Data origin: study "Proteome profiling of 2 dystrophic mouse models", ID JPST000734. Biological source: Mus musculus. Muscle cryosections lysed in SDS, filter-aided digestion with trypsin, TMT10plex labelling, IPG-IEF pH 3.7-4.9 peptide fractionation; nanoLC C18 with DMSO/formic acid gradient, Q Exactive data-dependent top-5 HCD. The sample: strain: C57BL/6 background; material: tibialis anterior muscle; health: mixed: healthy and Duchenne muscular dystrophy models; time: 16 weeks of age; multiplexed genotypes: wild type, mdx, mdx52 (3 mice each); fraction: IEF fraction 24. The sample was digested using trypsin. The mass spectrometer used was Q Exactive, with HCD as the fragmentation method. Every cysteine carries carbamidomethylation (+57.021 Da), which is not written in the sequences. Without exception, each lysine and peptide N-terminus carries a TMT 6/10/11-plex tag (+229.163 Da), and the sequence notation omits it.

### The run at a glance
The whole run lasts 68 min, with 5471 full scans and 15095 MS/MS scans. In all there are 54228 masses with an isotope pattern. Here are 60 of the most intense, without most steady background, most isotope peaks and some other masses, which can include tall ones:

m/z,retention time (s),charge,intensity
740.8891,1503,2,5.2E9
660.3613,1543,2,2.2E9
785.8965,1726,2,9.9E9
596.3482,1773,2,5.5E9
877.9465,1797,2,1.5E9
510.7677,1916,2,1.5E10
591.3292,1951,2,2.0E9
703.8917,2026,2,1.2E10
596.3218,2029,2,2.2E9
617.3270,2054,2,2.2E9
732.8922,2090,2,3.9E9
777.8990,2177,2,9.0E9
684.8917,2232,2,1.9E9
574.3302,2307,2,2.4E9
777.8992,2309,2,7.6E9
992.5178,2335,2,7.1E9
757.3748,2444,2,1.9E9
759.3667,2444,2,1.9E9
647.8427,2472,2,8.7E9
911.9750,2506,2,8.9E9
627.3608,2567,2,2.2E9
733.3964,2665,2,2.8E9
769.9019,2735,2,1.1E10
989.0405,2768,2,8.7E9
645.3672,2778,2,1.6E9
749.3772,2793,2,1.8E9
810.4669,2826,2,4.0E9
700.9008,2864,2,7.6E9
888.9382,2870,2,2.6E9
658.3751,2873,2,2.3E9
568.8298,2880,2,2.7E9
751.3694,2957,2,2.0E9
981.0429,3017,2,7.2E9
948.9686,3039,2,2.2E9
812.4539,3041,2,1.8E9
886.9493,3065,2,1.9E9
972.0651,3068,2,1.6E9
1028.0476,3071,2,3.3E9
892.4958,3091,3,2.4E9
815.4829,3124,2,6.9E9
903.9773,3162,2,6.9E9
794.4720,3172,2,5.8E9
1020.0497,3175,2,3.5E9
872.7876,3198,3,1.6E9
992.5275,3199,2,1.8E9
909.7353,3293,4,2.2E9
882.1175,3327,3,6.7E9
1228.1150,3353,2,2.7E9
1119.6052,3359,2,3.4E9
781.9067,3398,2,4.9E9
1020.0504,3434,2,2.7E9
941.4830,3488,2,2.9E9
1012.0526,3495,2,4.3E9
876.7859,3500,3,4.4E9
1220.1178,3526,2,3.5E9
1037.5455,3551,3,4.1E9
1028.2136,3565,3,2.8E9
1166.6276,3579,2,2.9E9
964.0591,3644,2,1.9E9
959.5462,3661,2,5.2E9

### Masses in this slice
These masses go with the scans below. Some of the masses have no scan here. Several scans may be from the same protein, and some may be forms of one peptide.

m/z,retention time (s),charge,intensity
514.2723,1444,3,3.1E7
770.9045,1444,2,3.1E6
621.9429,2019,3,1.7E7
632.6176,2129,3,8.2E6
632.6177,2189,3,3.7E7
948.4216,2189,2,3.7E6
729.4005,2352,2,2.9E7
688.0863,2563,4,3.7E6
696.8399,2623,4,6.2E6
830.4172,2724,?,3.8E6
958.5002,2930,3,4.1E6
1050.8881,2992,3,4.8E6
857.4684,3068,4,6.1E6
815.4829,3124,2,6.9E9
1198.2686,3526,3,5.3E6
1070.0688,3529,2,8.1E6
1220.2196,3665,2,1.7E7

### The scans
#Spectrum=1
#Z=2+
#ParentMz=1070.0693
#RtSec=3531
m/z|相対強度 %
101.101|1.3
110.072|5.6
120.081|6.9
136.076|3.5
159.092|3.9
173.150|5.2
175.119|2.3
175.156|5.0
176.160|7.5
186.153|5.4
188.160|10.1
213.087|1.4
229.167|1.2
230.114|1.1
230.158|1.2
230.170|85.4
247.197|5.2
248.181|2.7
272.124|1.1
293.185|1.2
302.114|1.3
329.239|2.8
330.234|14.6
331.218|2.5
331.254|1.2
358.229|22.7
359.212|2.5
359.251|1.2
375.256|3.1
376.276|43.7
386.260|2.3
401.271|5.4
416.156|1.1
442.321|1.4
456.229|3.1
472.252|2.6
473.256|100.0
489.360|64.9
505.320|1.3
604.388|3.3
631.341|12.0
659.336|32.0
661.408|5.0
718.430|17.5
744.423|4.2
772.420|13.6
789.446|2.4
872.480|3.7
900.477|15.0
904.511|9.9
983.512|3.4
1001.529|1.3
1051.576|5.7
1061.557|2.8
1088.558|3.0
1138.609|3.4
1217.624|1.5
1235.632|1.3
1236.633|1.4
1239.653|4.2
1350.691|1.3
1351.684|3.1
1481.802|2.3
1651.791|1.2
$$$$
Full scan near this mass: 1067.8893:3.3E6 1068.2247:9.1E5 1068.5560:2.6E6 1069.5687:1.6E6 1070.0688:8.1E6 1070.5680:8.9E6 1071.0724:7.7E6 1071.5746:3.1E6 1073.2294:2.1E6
Proposed sequence: QDWLQTSFWGGDLK
Chance of being right: 99%
Alternatives: none in contention
Annotated peaks: immonium F at 120.081 | immonium W at 159.092 | internal-QT at 230.114 | intact tag at 230.170 | internal-DW at 302.114 | a1 at 330.234 | b1 at 358.229 | y1-NH3 at 359.251 | y1 at 376.276 | internal-WGGD at 416.156 | b2-NH3 at 456.229 | b2 at 473.256 | y2 at 489.360 | y3 at 604.388 | a3 at 631.341 | b3 at 659.336 | y4 at 661.408 | y5 at 718.430 | a4 at 744.423 | b4 at 772.420 | a5 at 872.480 | b5 at 900.477 | y6 at 904.511 | b6-H2O at 983.512 | b6 at 1001.529 | y7 at 1051.576 | precursor-NH3^2+ at 1061.557 | b7 at 1088.558 | y8 at 1138.609 | b8-H2O at 1217.624 | b8 at 1235.632 | b8 M+1 at 1236.633 | y9 at 1239.653 | y10-NH3 at 1350.691

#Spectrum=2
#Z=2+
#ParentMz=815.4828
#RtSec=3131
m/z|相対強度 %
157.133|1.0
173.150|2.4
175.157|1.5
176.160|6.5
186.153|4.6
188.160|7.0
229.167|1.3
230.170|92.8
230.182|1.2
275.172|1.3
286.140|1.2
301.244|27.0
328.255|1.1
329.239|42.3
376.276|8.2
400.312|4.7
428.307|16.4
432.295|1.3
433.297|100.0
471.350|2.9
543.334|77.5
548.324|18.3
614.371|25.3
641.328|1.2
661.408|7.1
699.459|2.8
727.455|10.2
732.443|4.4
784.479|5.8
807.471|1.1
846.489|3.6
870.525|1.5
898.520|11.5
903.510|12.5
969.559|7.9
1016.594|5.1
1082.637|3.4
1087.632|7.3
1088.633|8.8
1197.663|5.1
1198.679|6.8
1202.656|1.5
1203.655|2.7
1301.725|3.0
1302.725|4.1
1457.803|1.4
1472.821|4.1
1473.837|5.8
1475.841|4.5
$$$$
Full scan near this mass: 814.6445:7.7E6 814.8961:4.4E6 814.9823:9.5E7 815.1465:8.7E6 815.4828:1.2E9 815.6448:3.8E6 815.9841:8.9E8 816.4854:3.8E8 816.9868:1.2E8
Proposed sequence: VVDALGNAIDGK
Chance of being right: 99%
Alternatives: none in contention
Annotated peaks: intact tag at 230.170 | internal-VDA at 286.140 | a1 at 301.244 | b1 at 329.239 | y1 at 376.276 | a2 at 400.312 | b2 at 428.307 | y2 at 433.297 | b3 at 543.334 | y3 at 548.324 | b4 at 614.371 | y4 at 661.408 | a5 at 699.459 | b5 at 727.455 | y5 at 732.443 | b6 at 784.479 | y6 at 846.489 | a7 at 870.525 | b7 at 898.520 | y7 at 903.510 | b8 at 969.559 | y8 at 1016.594 | b9 at 1082.637 | y9 at 1087.632 | y9 M+1 at 1088.633 | b10 at 1197.663 | y10 at 1202.656 | y11 at 1301.725 | y11 M+1 at 1302.725

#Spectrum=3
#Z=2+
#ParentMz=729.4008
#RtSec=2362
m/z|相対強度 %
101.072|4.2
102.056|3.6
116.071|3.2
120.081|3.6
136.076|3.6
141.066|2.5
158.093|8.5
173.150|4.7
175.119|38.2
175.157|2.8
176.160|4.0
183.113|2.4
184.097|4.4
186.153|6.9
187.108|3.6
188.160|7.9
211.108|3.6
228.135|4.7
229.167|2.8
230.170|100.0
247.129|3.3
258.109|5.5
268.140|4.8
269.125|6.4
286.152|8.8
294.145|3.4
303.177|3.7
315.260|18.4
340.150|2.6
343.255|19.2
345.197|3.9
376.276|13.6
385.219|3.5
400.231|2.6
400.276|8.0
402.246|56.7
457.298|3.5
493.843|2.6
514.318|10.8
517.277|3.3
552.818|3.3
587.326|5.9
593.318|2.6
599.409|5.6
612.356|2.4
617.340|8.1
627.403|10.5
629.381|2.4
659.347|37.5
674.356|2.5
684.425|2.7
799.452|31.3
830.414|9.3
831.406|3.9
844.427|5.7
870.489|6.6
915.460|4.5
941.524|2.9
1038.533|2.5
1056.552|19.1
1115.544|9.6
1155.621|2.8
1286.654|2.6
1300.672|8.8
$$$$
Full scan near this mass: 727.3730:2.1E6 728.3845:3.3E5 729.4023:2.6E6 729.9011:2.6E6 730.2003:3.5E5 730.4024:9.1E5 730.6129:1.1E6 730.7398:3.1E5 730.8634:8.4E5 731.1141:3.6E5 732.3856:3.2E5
Proposed sequence: IGGGLGDAADVQR
Chance of being right: 99%
Alternatives: none in contention
Annotated peaks: immonium Q at 101.072 | y1-NH3 at 158.093 | y1 at 175.119 | internal-VQ at 228.135 | intact tag at 230.170 | internal-DAA at 258.109 | y2-NH3 at 286.152 | y2 at 303.177 | a1 at 315.260 | b1 at 343.255 | y3-NH3 at 385.219 | b2 at 400.276 | y3 at 402.246 | b3 at 457.298 | b4 at 514.318 | y4 at 517.277 | a5 at 599.409 | b5 at 627.403 | y6 at 659.347 | b6 at 684.425 | b7 at 799.452 | b8 at 870.489 | b9 at 941.524 | b10-H2O at 1038.533 | b10 at 1056.552 | y12 at 1115.544 | b11 at 1155.621

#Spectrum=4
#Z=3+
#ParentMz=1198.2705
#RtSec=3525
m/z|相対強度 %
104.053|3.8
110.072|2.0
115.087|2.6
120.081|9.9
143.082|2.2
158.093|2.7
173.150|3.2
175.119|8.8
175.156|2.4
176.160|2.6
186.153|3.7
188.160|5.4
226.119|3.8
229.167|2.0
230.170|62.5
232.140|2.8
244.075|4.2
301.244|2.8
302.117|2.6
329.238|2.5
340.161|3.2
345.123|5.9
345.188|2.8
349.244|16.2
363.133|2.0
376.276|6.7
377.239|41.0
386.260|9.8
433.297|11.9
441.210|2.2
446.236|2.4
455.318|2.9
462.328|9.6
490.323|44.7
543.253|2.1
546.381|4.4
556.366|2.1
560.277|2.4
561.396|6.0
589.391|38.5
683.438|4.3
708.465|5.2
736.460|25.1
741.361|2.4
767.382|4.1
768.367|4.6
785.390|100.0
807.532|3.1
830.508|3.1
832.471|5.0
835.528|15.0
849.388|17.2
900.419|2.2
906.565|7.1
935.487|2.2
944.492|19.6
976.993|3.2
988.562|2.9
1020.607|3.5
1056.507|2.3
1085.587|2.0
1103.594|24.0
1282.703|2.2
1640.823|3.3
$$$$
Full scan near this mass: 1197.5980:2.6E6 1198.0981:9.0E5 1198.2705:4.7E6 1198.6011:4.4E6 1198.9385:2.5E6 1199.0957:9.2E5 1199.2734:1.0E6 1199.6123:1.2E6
Proposed sequence: FLVFVANFDENDPKTFEGVDPQNTSM[Oxidation]R via the M+1 peak
Chance of being right: 75%
Alternatives: FLVFVANFDENDPKTFEGVDP[Oxidation]QNTSMR via the M+1 peak (15%)
Positional isomers that this scan does not fully resolve.
Annotated peaks for the leading candidate: immonium M at 104.053 | immonium F at 120.081 | y1-NH3 at 158.093 | y1 at 175.119 | internal-PQ at 226.119 | intact tag at 230.170 | internal-PQN at 340.161 | y3-CH4SO at 345.188 | a1 at 349.244 | b1 at 377.239 | internal-PQNT at 441.210 | y4-CH4SO at 446.236 | internal-PK at 455.318 | a2 at 462.328 | b2 at 490.323 | internal-PKT at 556.366 | y5-CH4SO at 560.277 | a3 at 561.396 | b3 at 589.391 | a4 at 708.465 | b4 at 736.460 | y7-CH4SO at 785.390 | a5 at 807.532 | b5 at 835.528 | y7 at 849.388 | y8-CH4SO at 900.419 | b6 at 906.565 | b7 at 1020.607 | y10-CH4SO at 1056.507 | b9 at 1282.703 | b12 at 1640.823

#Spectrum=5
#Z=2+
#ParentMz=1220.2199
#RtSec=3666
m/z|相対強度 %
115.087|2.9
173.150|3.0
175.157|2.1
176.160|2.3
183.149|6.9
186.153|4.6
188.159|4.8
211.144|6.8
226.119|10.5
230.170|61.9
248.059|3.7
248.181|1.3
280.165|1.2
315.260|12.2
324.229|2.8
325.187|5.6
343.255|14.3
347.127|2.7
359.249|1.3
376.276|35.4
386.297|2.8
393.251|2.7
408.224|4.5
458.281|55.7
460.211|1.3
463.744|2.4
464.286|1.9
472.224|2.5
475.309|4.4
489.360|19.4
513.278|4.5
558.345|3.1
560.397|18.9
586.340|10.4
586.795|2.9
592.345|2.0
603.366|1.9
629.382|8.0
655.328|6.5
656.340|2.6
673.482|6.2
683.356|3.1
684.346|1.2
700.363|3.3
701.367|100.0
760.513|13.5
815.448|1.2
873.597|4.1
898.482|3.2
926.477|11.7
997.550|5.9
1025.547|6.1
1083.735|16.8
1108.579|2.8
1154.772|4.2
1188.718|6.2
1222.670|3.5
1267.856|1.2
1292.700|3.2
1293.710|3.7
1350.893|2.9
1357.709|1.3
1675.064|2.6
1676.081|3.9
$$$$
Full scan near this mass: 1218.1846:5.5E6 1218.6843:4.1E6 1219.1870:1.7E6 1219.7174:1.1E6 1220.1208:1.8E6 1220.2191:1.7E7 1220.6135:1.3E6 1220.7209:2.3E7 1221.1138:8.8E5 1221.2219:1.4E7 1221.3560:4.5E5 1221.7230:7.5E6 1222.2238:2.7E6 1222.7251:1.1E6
Proposed sequence: IN[Deamidated]QDPQVM[Oxidation]LAPLISIALK
Chance of being right: 99%
Alternatives: none in contention
Annotated peaks: internal-PL-CO at 183.149 | internal-PL at 211.144 | internal-PQ at 226.119 | intact tag at 230.170 | a1 at 315.260 | internal-PLI at 324.229 | internal-PQV at 325.187 | b1 at 343.255 | y1-NH3 at 359.249 | y1 at 376.276 | b2 at 458.281 | internal-PQVM[Oxidation] at 472.224 | y2 at 489.360 | a3 at 558.345 | y3 at 560.397 | b3 at 586.340 | internal-PQVM[Oxidation]LA at 656.340 | y4 at 673.482 | b4-H2O at 683.356 | b4-NH3 at 684.346 | b4 at 701.367 | y5 at 760.513 | y6 at 873.597 | a6 at 898.482 | b6 at 926.477 | a7 at 997.550 | b7 at 1025.547 | y8 at 1083.735 | b8-CH4SO at 1108.579 | y9 at 1154.772 | y10 at 1267.856 | b10-CH4SO at 1292.700 | b10-CH4SO M+1 at 1293.710 | y11-CH4SO at 1350.893 | y14-CH4SO at 1675.064 | y14-CH4SO M+1 at 1676.081

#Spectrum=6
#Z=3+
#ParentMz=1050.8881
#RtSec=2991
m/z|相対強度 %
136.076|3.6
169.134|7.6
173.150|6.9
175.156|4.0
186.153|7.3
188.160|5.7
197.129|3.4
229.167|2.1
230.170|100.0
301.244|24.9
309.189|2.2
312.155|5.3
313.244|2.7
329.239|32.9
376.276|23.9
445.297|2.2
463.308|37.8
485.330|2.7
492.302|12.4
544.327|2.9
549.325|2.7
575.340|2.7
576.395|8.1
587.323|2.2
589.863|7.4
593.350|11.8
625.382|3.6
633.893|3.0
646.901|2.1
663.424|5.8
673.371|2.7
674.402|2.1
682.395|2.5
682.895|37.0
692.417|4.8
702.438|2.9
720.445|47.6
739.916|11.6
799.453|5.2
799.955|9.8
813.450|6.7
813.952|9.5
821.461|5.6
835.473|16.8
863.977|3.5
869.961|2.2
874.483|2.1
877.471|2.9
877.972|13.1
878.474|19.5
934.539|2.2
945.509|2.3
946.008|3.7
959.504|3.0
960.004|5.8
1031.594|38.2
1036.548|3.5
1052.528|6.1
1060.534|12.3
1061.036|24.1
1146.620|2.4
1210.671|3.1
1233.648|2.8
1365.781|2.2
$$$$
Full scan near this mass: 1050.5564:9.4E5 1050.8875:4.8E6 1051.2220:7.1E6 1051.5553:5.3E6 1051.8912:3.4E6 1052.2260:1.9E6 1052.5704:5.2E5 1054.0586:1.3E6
Proposed sequence: VYTVEKADNFEYSDPVDGSISK
Chance of being right: 99%
Alternatives: none in contention
Annotated peaks: immonium Y at 136.076 | internal-PV-CO at 169.134 | internal-PV at 197.129 | intact tag at 230.170 | a1 at 301.244 | internal-DPV at 312.155 | b1 at 329.239 | y1 at 376.276 | y2-H2O at 445.297 | y2 at 463.308 | b2 at 492.302 | internal-KAD at 544.327 | b3-H2O at 575.340 | y3 at 576.395 | b6^2+ at 589.863 | b3 at 593.350 | b7^2+ at 625.382 | y4 at 663.424 | internal-EKAD at 673.371 | b4-H2O at 674.402 | b8^2+ at 682.895 | b4 at 692.417 | y5-H2O at 702.438 | y5 at 720.445 | b9^2+ at 739.916 | b10^2+ at 813.450 | b10^2+ M+1 at 813.952 | b5 at 821.461 | y6 at 835.473 | b11^2+ at 877.972 | b11^2+ M+1 at 878.474 | y7 at 934.539 | b12^2+ at 959.504 | b12^2+ M+1 at 960.004 | y8 at 1031.594 | b14^2+ at 1060.534 | b14^2+ M+1 at 1061.036 | y9 at 1146.620 | y10 at 1233.648

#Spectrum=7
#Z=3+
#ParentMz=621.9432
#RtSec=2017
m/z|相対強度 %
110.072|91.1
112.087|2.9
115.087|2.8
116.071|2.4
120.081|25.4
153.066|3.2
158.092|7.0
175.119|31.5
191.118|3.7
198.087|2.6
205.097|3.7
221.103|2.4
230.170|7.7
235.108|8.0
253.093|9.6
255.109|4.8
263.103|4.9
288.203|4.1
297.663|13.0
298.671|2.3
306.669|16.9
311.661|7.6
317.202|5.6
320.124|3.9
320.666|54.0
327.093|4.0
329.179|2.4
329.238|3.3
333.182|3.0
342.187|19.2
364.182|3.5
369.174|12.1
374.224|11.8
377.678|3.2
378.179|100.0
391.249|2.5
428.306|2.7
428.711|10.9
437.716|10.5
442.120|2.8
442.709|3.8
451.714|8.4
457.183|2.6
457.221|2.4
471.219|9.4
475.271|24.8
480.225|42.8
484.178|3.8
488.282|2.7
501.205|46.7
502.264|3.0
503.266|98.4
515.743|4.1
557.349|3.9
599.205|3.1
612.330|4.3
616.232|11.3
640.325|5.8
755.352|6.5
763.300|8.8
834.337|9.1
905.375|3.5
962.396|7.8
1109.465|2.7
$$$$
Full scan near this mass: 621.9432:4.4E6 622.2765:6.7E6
Proposed sequence: SGEHDFGAAFDGDGD[Dehydrated]R
Chance of being right: 70%
Alternatives: SGEHDFGAAFDGD[Dehydrated]GDR (20%)
Positional isomers that this scan does not fully resolve.
Annotated peaks for the leading candidate: immonium H at 110.072 | immonium R-NH3 at 112.087 | immonium F at 120.081 | y1-NH3 at 158.092 | y1 at 175.119 | internal-FG at 205.097 | intact tag at 230.170 | internal-DF-CO at 235.108 | internal-HD at 253.093 | y2-NH3 at 255.109 | internal-DF at 263.103 | b4-H2O^2+ at 311.661 | b1 at 317.202 | internal-DFG at 320.124 | b4^2+ at 320.666 | internal-GDGD[Dehydrated] at 327.093 | b5-H2O^2+ at 369.174 | b2 at 374.224 | b5^2+ at 378.179 | b6-H2O^2+ at 442.709 | b6^2+ at 451.714 | internal-HDFG at 457.183 | b7-H2O^2+ at 471.219 | a3 at 475.271 | b7^2+ at 480.225 | y5-NH3 at 484.178 | y5 at 501.205 | b3 at 503.266 | b8^2+ at 515.743 | y6-NH3 at 599.205 | a4 at 612.330 | y6 at 616.232 | b4 at 640.325 | b5 at 755.352 | y7 at 763.300 | y8 at 834.337 | y9 at 905.375 | y10 at 962.396 | y11 at 1109.465

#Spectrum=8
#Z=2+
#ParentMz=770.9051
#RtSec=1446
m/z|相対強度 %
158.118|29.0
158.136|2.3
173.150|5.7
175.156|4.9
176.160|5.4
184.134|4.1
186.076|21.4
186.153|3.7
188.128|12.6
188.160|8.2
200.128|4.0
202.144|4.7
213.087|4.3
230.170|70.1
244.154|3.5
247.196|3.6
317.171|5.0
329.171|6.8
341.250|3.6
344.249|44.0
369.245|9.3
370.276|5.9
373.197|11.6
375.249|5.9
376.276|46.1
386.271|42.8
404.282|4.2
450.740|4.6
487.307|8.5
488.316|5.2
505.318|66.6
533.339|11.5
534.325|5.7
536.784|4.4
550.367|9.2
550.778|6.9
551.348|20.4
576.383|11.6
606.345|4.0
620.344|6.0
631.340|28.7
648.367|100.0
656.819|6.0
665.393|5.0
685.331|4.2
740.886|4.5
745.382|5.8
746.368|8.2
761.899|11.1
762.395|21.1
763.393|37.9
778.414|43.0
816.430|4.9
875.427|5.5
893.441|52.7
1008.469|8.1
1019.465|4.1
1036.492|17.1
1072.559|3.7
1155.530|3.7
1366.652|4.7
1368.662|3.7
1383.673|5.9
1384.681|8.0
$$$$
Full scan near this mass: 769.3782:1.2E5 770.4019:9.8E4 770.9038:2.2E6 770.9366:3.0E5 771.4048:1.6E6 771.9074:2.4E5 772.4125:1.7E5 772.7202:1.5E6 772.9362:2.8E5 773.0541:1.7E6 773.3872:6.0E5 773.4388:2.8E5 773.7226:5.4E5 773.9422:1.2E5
Proposed sequence: RFN[Deamidated]DGTDEK
Chance of being right: 99%
Alternatives: none in contention
Annotated peaks: intact tag at 230.170 | b4-H2O^2+ at 373.197 | y1 at 376.276 | b1 at 386.271 | y2-H2O at 487.307 | y2 at 505.318 | b2 at 533.339 | y3 at 620.344 | b3-NH3 at 631.340 | b3 at 648.367 | b4-H2O at 745.382 | b4-NH3 at 746.368 | precursor-H2O^2+ at 761.899 | precursor-NH3^2+ at 762.395 | b4 at 763.393 | y5 at 778.414 | y6-H2O at 875.427 | y6 at 893.441 | y7 at 1008.469 | b7-NH3 at 1019.465 | b7 at 1036.492 | y8 at 1155.530

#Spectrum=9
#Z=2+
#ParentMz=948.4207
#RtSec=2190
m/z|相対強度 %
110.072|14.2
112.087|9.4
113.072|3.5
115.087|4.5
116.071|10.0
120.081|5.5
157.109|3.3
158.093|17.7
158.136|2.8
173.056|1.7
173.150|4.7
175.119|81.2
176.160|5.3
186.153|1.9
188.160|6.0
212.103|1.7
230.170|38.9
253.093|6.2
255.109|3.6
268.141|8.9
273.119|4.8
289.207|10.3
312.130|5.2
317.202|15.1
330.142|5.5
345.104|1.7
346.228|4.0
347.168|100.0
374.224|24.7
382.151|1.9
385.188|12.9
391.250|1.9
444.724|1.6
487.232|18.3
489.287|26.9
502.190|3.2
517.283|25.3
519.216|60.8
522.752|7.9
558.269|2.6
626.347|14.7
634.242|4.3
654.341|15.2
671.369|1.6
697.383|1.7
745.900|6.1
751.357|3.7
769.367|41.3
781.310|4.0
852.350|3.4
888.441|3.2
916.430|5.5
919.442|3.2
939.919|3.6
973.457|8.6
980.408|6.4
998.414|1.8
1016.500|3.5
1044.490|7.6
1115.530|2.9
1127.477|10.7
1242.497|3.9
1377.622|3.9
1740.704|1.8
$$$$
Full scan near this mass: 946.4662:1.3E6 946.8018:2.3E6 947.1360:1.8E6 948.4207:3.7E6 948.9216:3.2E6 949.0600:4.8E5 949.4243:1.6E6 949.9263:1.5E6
Proposed sequence: SGE[Methyl]HDFGAAFDGDGDR
Chance of being right: 90%
Alternatives: none in contention
Annotated peaks: immonium H at 110.072 | immonium R-NH3 at 112.087 | immonium F at 120.081 | y1-H2O at 157.109 | y1-NH3 at 158.093 | internal-DG at 173.056 | y1 at 175.119 | intact tag at 230.170 | internal-HD at 253.093 | y2-NH3 at 273.119 | a1 at 289.207 | b1 at 317.202 | y3-NH3 at 330.142 | internal-DGDG at 345.104 | a2 at 346.228 | y3 at 347.168 | b2 at 374.224 | a3 at 489.287 | y5-NH3 at 502.190 | b3 at 517.283 | y5 at 519.216 | b8^2+ at 522.752 | b9^2+ at 558.269 | a4 at 626.347 | y6 at 634.242 | b4 at 654.341 | b5-H2O at 751.357 | b5 at 769.367 | y7 at 781.310 | y8 at 852.350 | a6 at 888.441 | b6 at 916.430 | b7 at 973.457 | y10 at 980.408 | a8 at 1016.500 | b8 at 1044.490 | b9 at 1115.530 | y11 at 1127.477 | y12 at 1242.497 | b11 at 1377.622

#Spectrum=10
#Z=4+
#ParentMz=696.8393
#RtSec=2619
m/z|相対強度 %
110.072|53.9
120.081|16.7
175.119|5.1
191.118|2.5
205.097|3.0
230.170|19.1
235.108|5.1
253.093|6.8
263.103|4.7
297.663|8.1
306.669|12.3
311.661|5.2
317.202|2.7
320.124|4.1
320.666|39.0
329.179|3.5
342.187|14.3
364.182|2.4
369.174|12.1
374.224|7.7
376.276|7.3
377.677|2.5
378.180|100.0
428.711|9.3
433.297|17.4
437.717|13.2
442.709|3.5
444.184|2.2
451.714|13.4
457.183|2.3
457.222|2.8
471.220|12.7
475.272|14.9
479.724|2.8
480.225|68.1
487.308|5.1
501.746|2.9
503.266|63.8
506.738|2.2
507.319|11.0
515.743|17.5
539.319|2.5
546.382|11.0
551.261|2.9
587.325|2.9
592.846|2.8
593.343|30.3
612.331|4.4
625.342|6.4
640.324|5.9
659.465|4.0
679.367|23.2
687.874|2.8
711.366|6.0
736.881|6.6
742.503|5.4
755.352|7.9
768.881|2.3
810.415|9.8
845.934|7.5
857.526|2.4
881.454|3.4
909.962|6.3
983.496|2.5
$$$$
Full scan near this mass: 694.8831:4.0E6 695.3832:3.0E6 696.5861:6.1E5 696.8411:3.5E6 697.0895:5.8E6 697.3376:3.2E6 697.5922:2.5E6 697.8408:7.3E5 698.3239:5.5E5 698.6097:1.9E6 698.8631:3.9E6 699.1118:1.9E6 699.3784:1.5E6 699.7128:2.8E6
Proposed sequence: SGEHDFGAAFDGDGDRN[Deamidated]M[Oxidation]ILGK
Chance of being right: 98%
Alternatives: none in contention
Annotated peaks: immonium H at 110.072 | immonium F at 120.081 | internal-FG at 205.097 | intact tag at 230.170 | internal-DF-CO at 235.108 | internal-HD at 253.093 | internal-DF at 263.103 | b4-H2O^2+ at 311.661 | b1 at 317.202 | internal-DFG at 320.124 | b4^2+ at 320.666 | b5-H2O^2+ at 369.174 | b2 at 374.224 | y1 at 376.276 | b5^2+ at 378.180 | y2 at 433.297 | b6-H2O^2+ at 442.709 | internal-DGDR at 444.184 | b6^2+ at 451.714 | internal-HDFG at 457.183 | b7-H2O^2+ at 471.220 | a3 at 475.272 | b7^2+ at 480.225 | b3 at 503.266 | b8-H2O^2+ at 506.738 | y7-CH4SO^2+ at 507.319 | b8^2+ at 515.743 | y7^2+ at 539.319 | y3 at 546.382 | b9^2+ at 551.261 | y9-CH4SO^2+ at 593.343 | a4 at 612.331 | y9^2+ at 625.342 | b4 at 640.324 | y4 at 659.465 | y11-CH4SO^2+ at 679.367 | y11^2+ at 711.366 | y12-CH4SO^2+ at 736.881 | y5-CH4SO at 742.503 | b5 at 755.352 | y12^2+ at 768.881 | y6-CH4SO at 857.526

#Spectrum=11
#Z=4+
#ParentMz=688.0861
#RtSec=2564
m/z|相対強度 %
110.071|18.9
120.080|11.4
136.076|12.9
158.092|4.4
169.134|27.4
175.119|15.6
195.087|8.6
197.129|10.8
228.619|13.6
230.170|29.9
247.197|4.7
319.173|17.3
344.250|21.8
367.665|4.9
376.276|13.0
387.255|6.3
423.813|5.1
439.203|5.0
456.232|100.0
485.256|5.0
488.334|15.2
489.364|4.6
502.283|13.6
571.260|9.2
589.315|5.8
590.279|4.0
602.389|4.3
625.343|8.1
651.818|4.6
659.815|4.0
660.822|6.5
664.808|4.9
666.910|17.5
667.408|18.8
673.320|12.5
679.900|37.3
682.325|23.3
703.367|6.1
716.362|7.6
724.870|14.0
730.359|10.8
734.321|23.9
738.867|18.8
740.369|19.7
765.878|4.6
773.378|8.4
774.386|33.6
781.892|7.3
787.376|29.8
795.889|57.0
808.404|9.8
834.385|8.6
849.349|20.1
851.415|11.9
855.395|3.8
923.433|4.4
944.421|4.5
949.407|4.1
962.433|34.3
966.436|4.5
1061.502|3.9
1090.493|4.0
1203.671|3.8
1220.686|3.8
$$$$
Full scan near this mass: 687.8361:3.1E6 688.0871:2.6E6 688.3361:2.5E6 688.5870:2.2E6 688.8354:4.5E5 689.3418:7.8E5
Proposed sequence: RDSFDDRGPSLN[Deamidated]PVLDYDHGSR via the M+1 peak
Chance of being right: 90%
Alternatives: none in contention
Annotated peaks: immonium H at 110.071 | immonium F at 120.080 | immonium Y at 136.076 | y1-NH3 at 158.092 | internal-PV-CO at 169.134 | y1 at 175.119 | internal-HG at 195.087 | internal-PV at 197.129 | y4^2+ at 228.619 | intact tag at 230.170 | y3 at 319.173 | y6^2+ at 367.665 | y4-NH3 at 439.203 | y4 at 456.232 | y5 at 571.260 | b10-NH3^2+ at 673.320 | y6 at 734.321 | b12-NH3^2+ at 787.376 | b12^2+ at 795.889 | y7 at 849.349 | y8-H2O at 944.421 | y8 at 962.433 | y9 at 1061.502

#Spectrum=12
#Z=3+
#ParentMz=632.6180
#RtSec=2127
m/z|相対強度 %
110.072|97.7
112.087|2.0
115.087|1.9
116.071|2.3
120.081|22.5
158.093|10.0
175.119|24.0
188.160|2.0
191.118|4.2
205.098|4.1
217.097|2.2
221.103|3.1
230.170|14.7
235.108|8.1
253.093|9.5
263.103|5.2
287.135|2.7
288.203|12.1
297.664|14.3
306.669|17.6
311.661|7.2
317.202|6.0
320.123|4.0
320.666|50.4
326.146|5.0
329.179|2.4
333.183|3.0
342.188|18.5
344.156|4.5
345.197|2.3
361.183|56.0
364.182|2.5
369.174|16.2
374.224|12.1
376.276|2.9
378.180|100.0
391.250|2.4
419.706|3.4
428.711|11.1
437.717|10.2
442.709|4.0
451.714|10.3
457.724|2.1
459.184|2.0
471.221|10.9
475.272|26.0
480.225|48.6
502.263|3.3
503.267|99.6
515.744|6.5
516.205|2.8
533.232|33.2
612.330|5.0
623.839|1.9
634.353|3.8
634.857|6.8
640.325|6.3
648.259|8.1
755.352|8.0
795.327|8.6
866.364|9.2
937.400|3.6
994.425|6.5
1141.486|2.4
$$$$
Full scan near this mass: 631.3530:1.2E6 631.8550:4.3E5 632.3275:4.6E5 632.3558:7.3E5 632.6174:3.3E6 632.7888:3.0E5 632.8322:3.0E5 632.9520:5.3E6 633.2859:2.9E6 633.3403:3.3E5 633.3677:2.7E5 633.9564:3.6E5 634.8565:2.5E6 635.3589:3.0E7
Proposed sequence: not identified

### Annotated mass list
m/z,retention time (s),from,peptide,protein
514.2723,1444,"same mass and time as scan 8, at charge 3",RFN[Deamidated]DGTDEK,Atp5f1a
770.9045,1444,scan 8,RFN[Deamidated]DGTDEK,Atp5f1a
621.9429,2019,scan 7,SGEHDFGAAFDGDGD[Dehydrated]R (site uncertain),Pgm1
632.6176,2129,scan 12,unlabelled,-
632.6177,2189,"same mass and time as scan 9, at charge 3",SGE[Methyl]HDFGAAFDGDGDR,Pgm1
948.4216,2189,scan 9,SGE[Methyl]HDFGAAFDGDGDR,Pgm1
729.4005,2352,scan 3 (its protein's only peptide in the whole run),IGGGLGDAADVQR,Rps6kb2 (rests on one peptide)
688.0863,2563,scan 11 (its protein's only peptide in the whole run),RDSFDDRGPSLN[Deamidated]PVLDYDHGSR via the M+1 peak,Matr3 (rests on one peptide)
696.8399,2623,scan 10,SGEHDFGAAFDGDGDRN[Deamidated]M[Oxidation]ILGK,Pgm1
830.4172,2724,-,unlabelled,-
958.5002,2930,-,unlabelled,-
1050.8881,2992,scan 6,VYTVEKADNFEYSDPVDGSISK,Pgm1
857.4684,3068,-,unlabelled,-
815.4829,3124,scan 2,VVDALGNAIDGK,Atp5f1a
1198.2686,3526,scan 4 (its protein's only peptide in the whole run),FLVFVANFDENDPKTFEGVDPQNTSM[Oxidation]R via the M+1 peak (site uncertain),Gdi1 (rests on one peptide)
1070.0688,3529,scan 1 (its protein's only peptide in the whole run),QDWLQTSFWGGDLK,Dpp7 (rests on one peptide)
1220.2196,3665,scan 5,IN[Deamidated]QDPQVM[Oxidation]LAPLISIALK,Pgm1

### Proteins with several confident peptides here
- Scans 2 and 8: 2 peptides of ATP synthase F(1) complex subunit alpha, mitochondrial (Atp5f1a, Q03265). These scans cover residues 150-161 and 231-239 of its 553 residues.
- Scans 5, 6, 7, 9 and 10: 4 peptides of Phosphoglucomutase-1 (Pgm1, Q9D0F9). These scans cover residues 278-299, 465-486 and 528-545 of its 562 residues.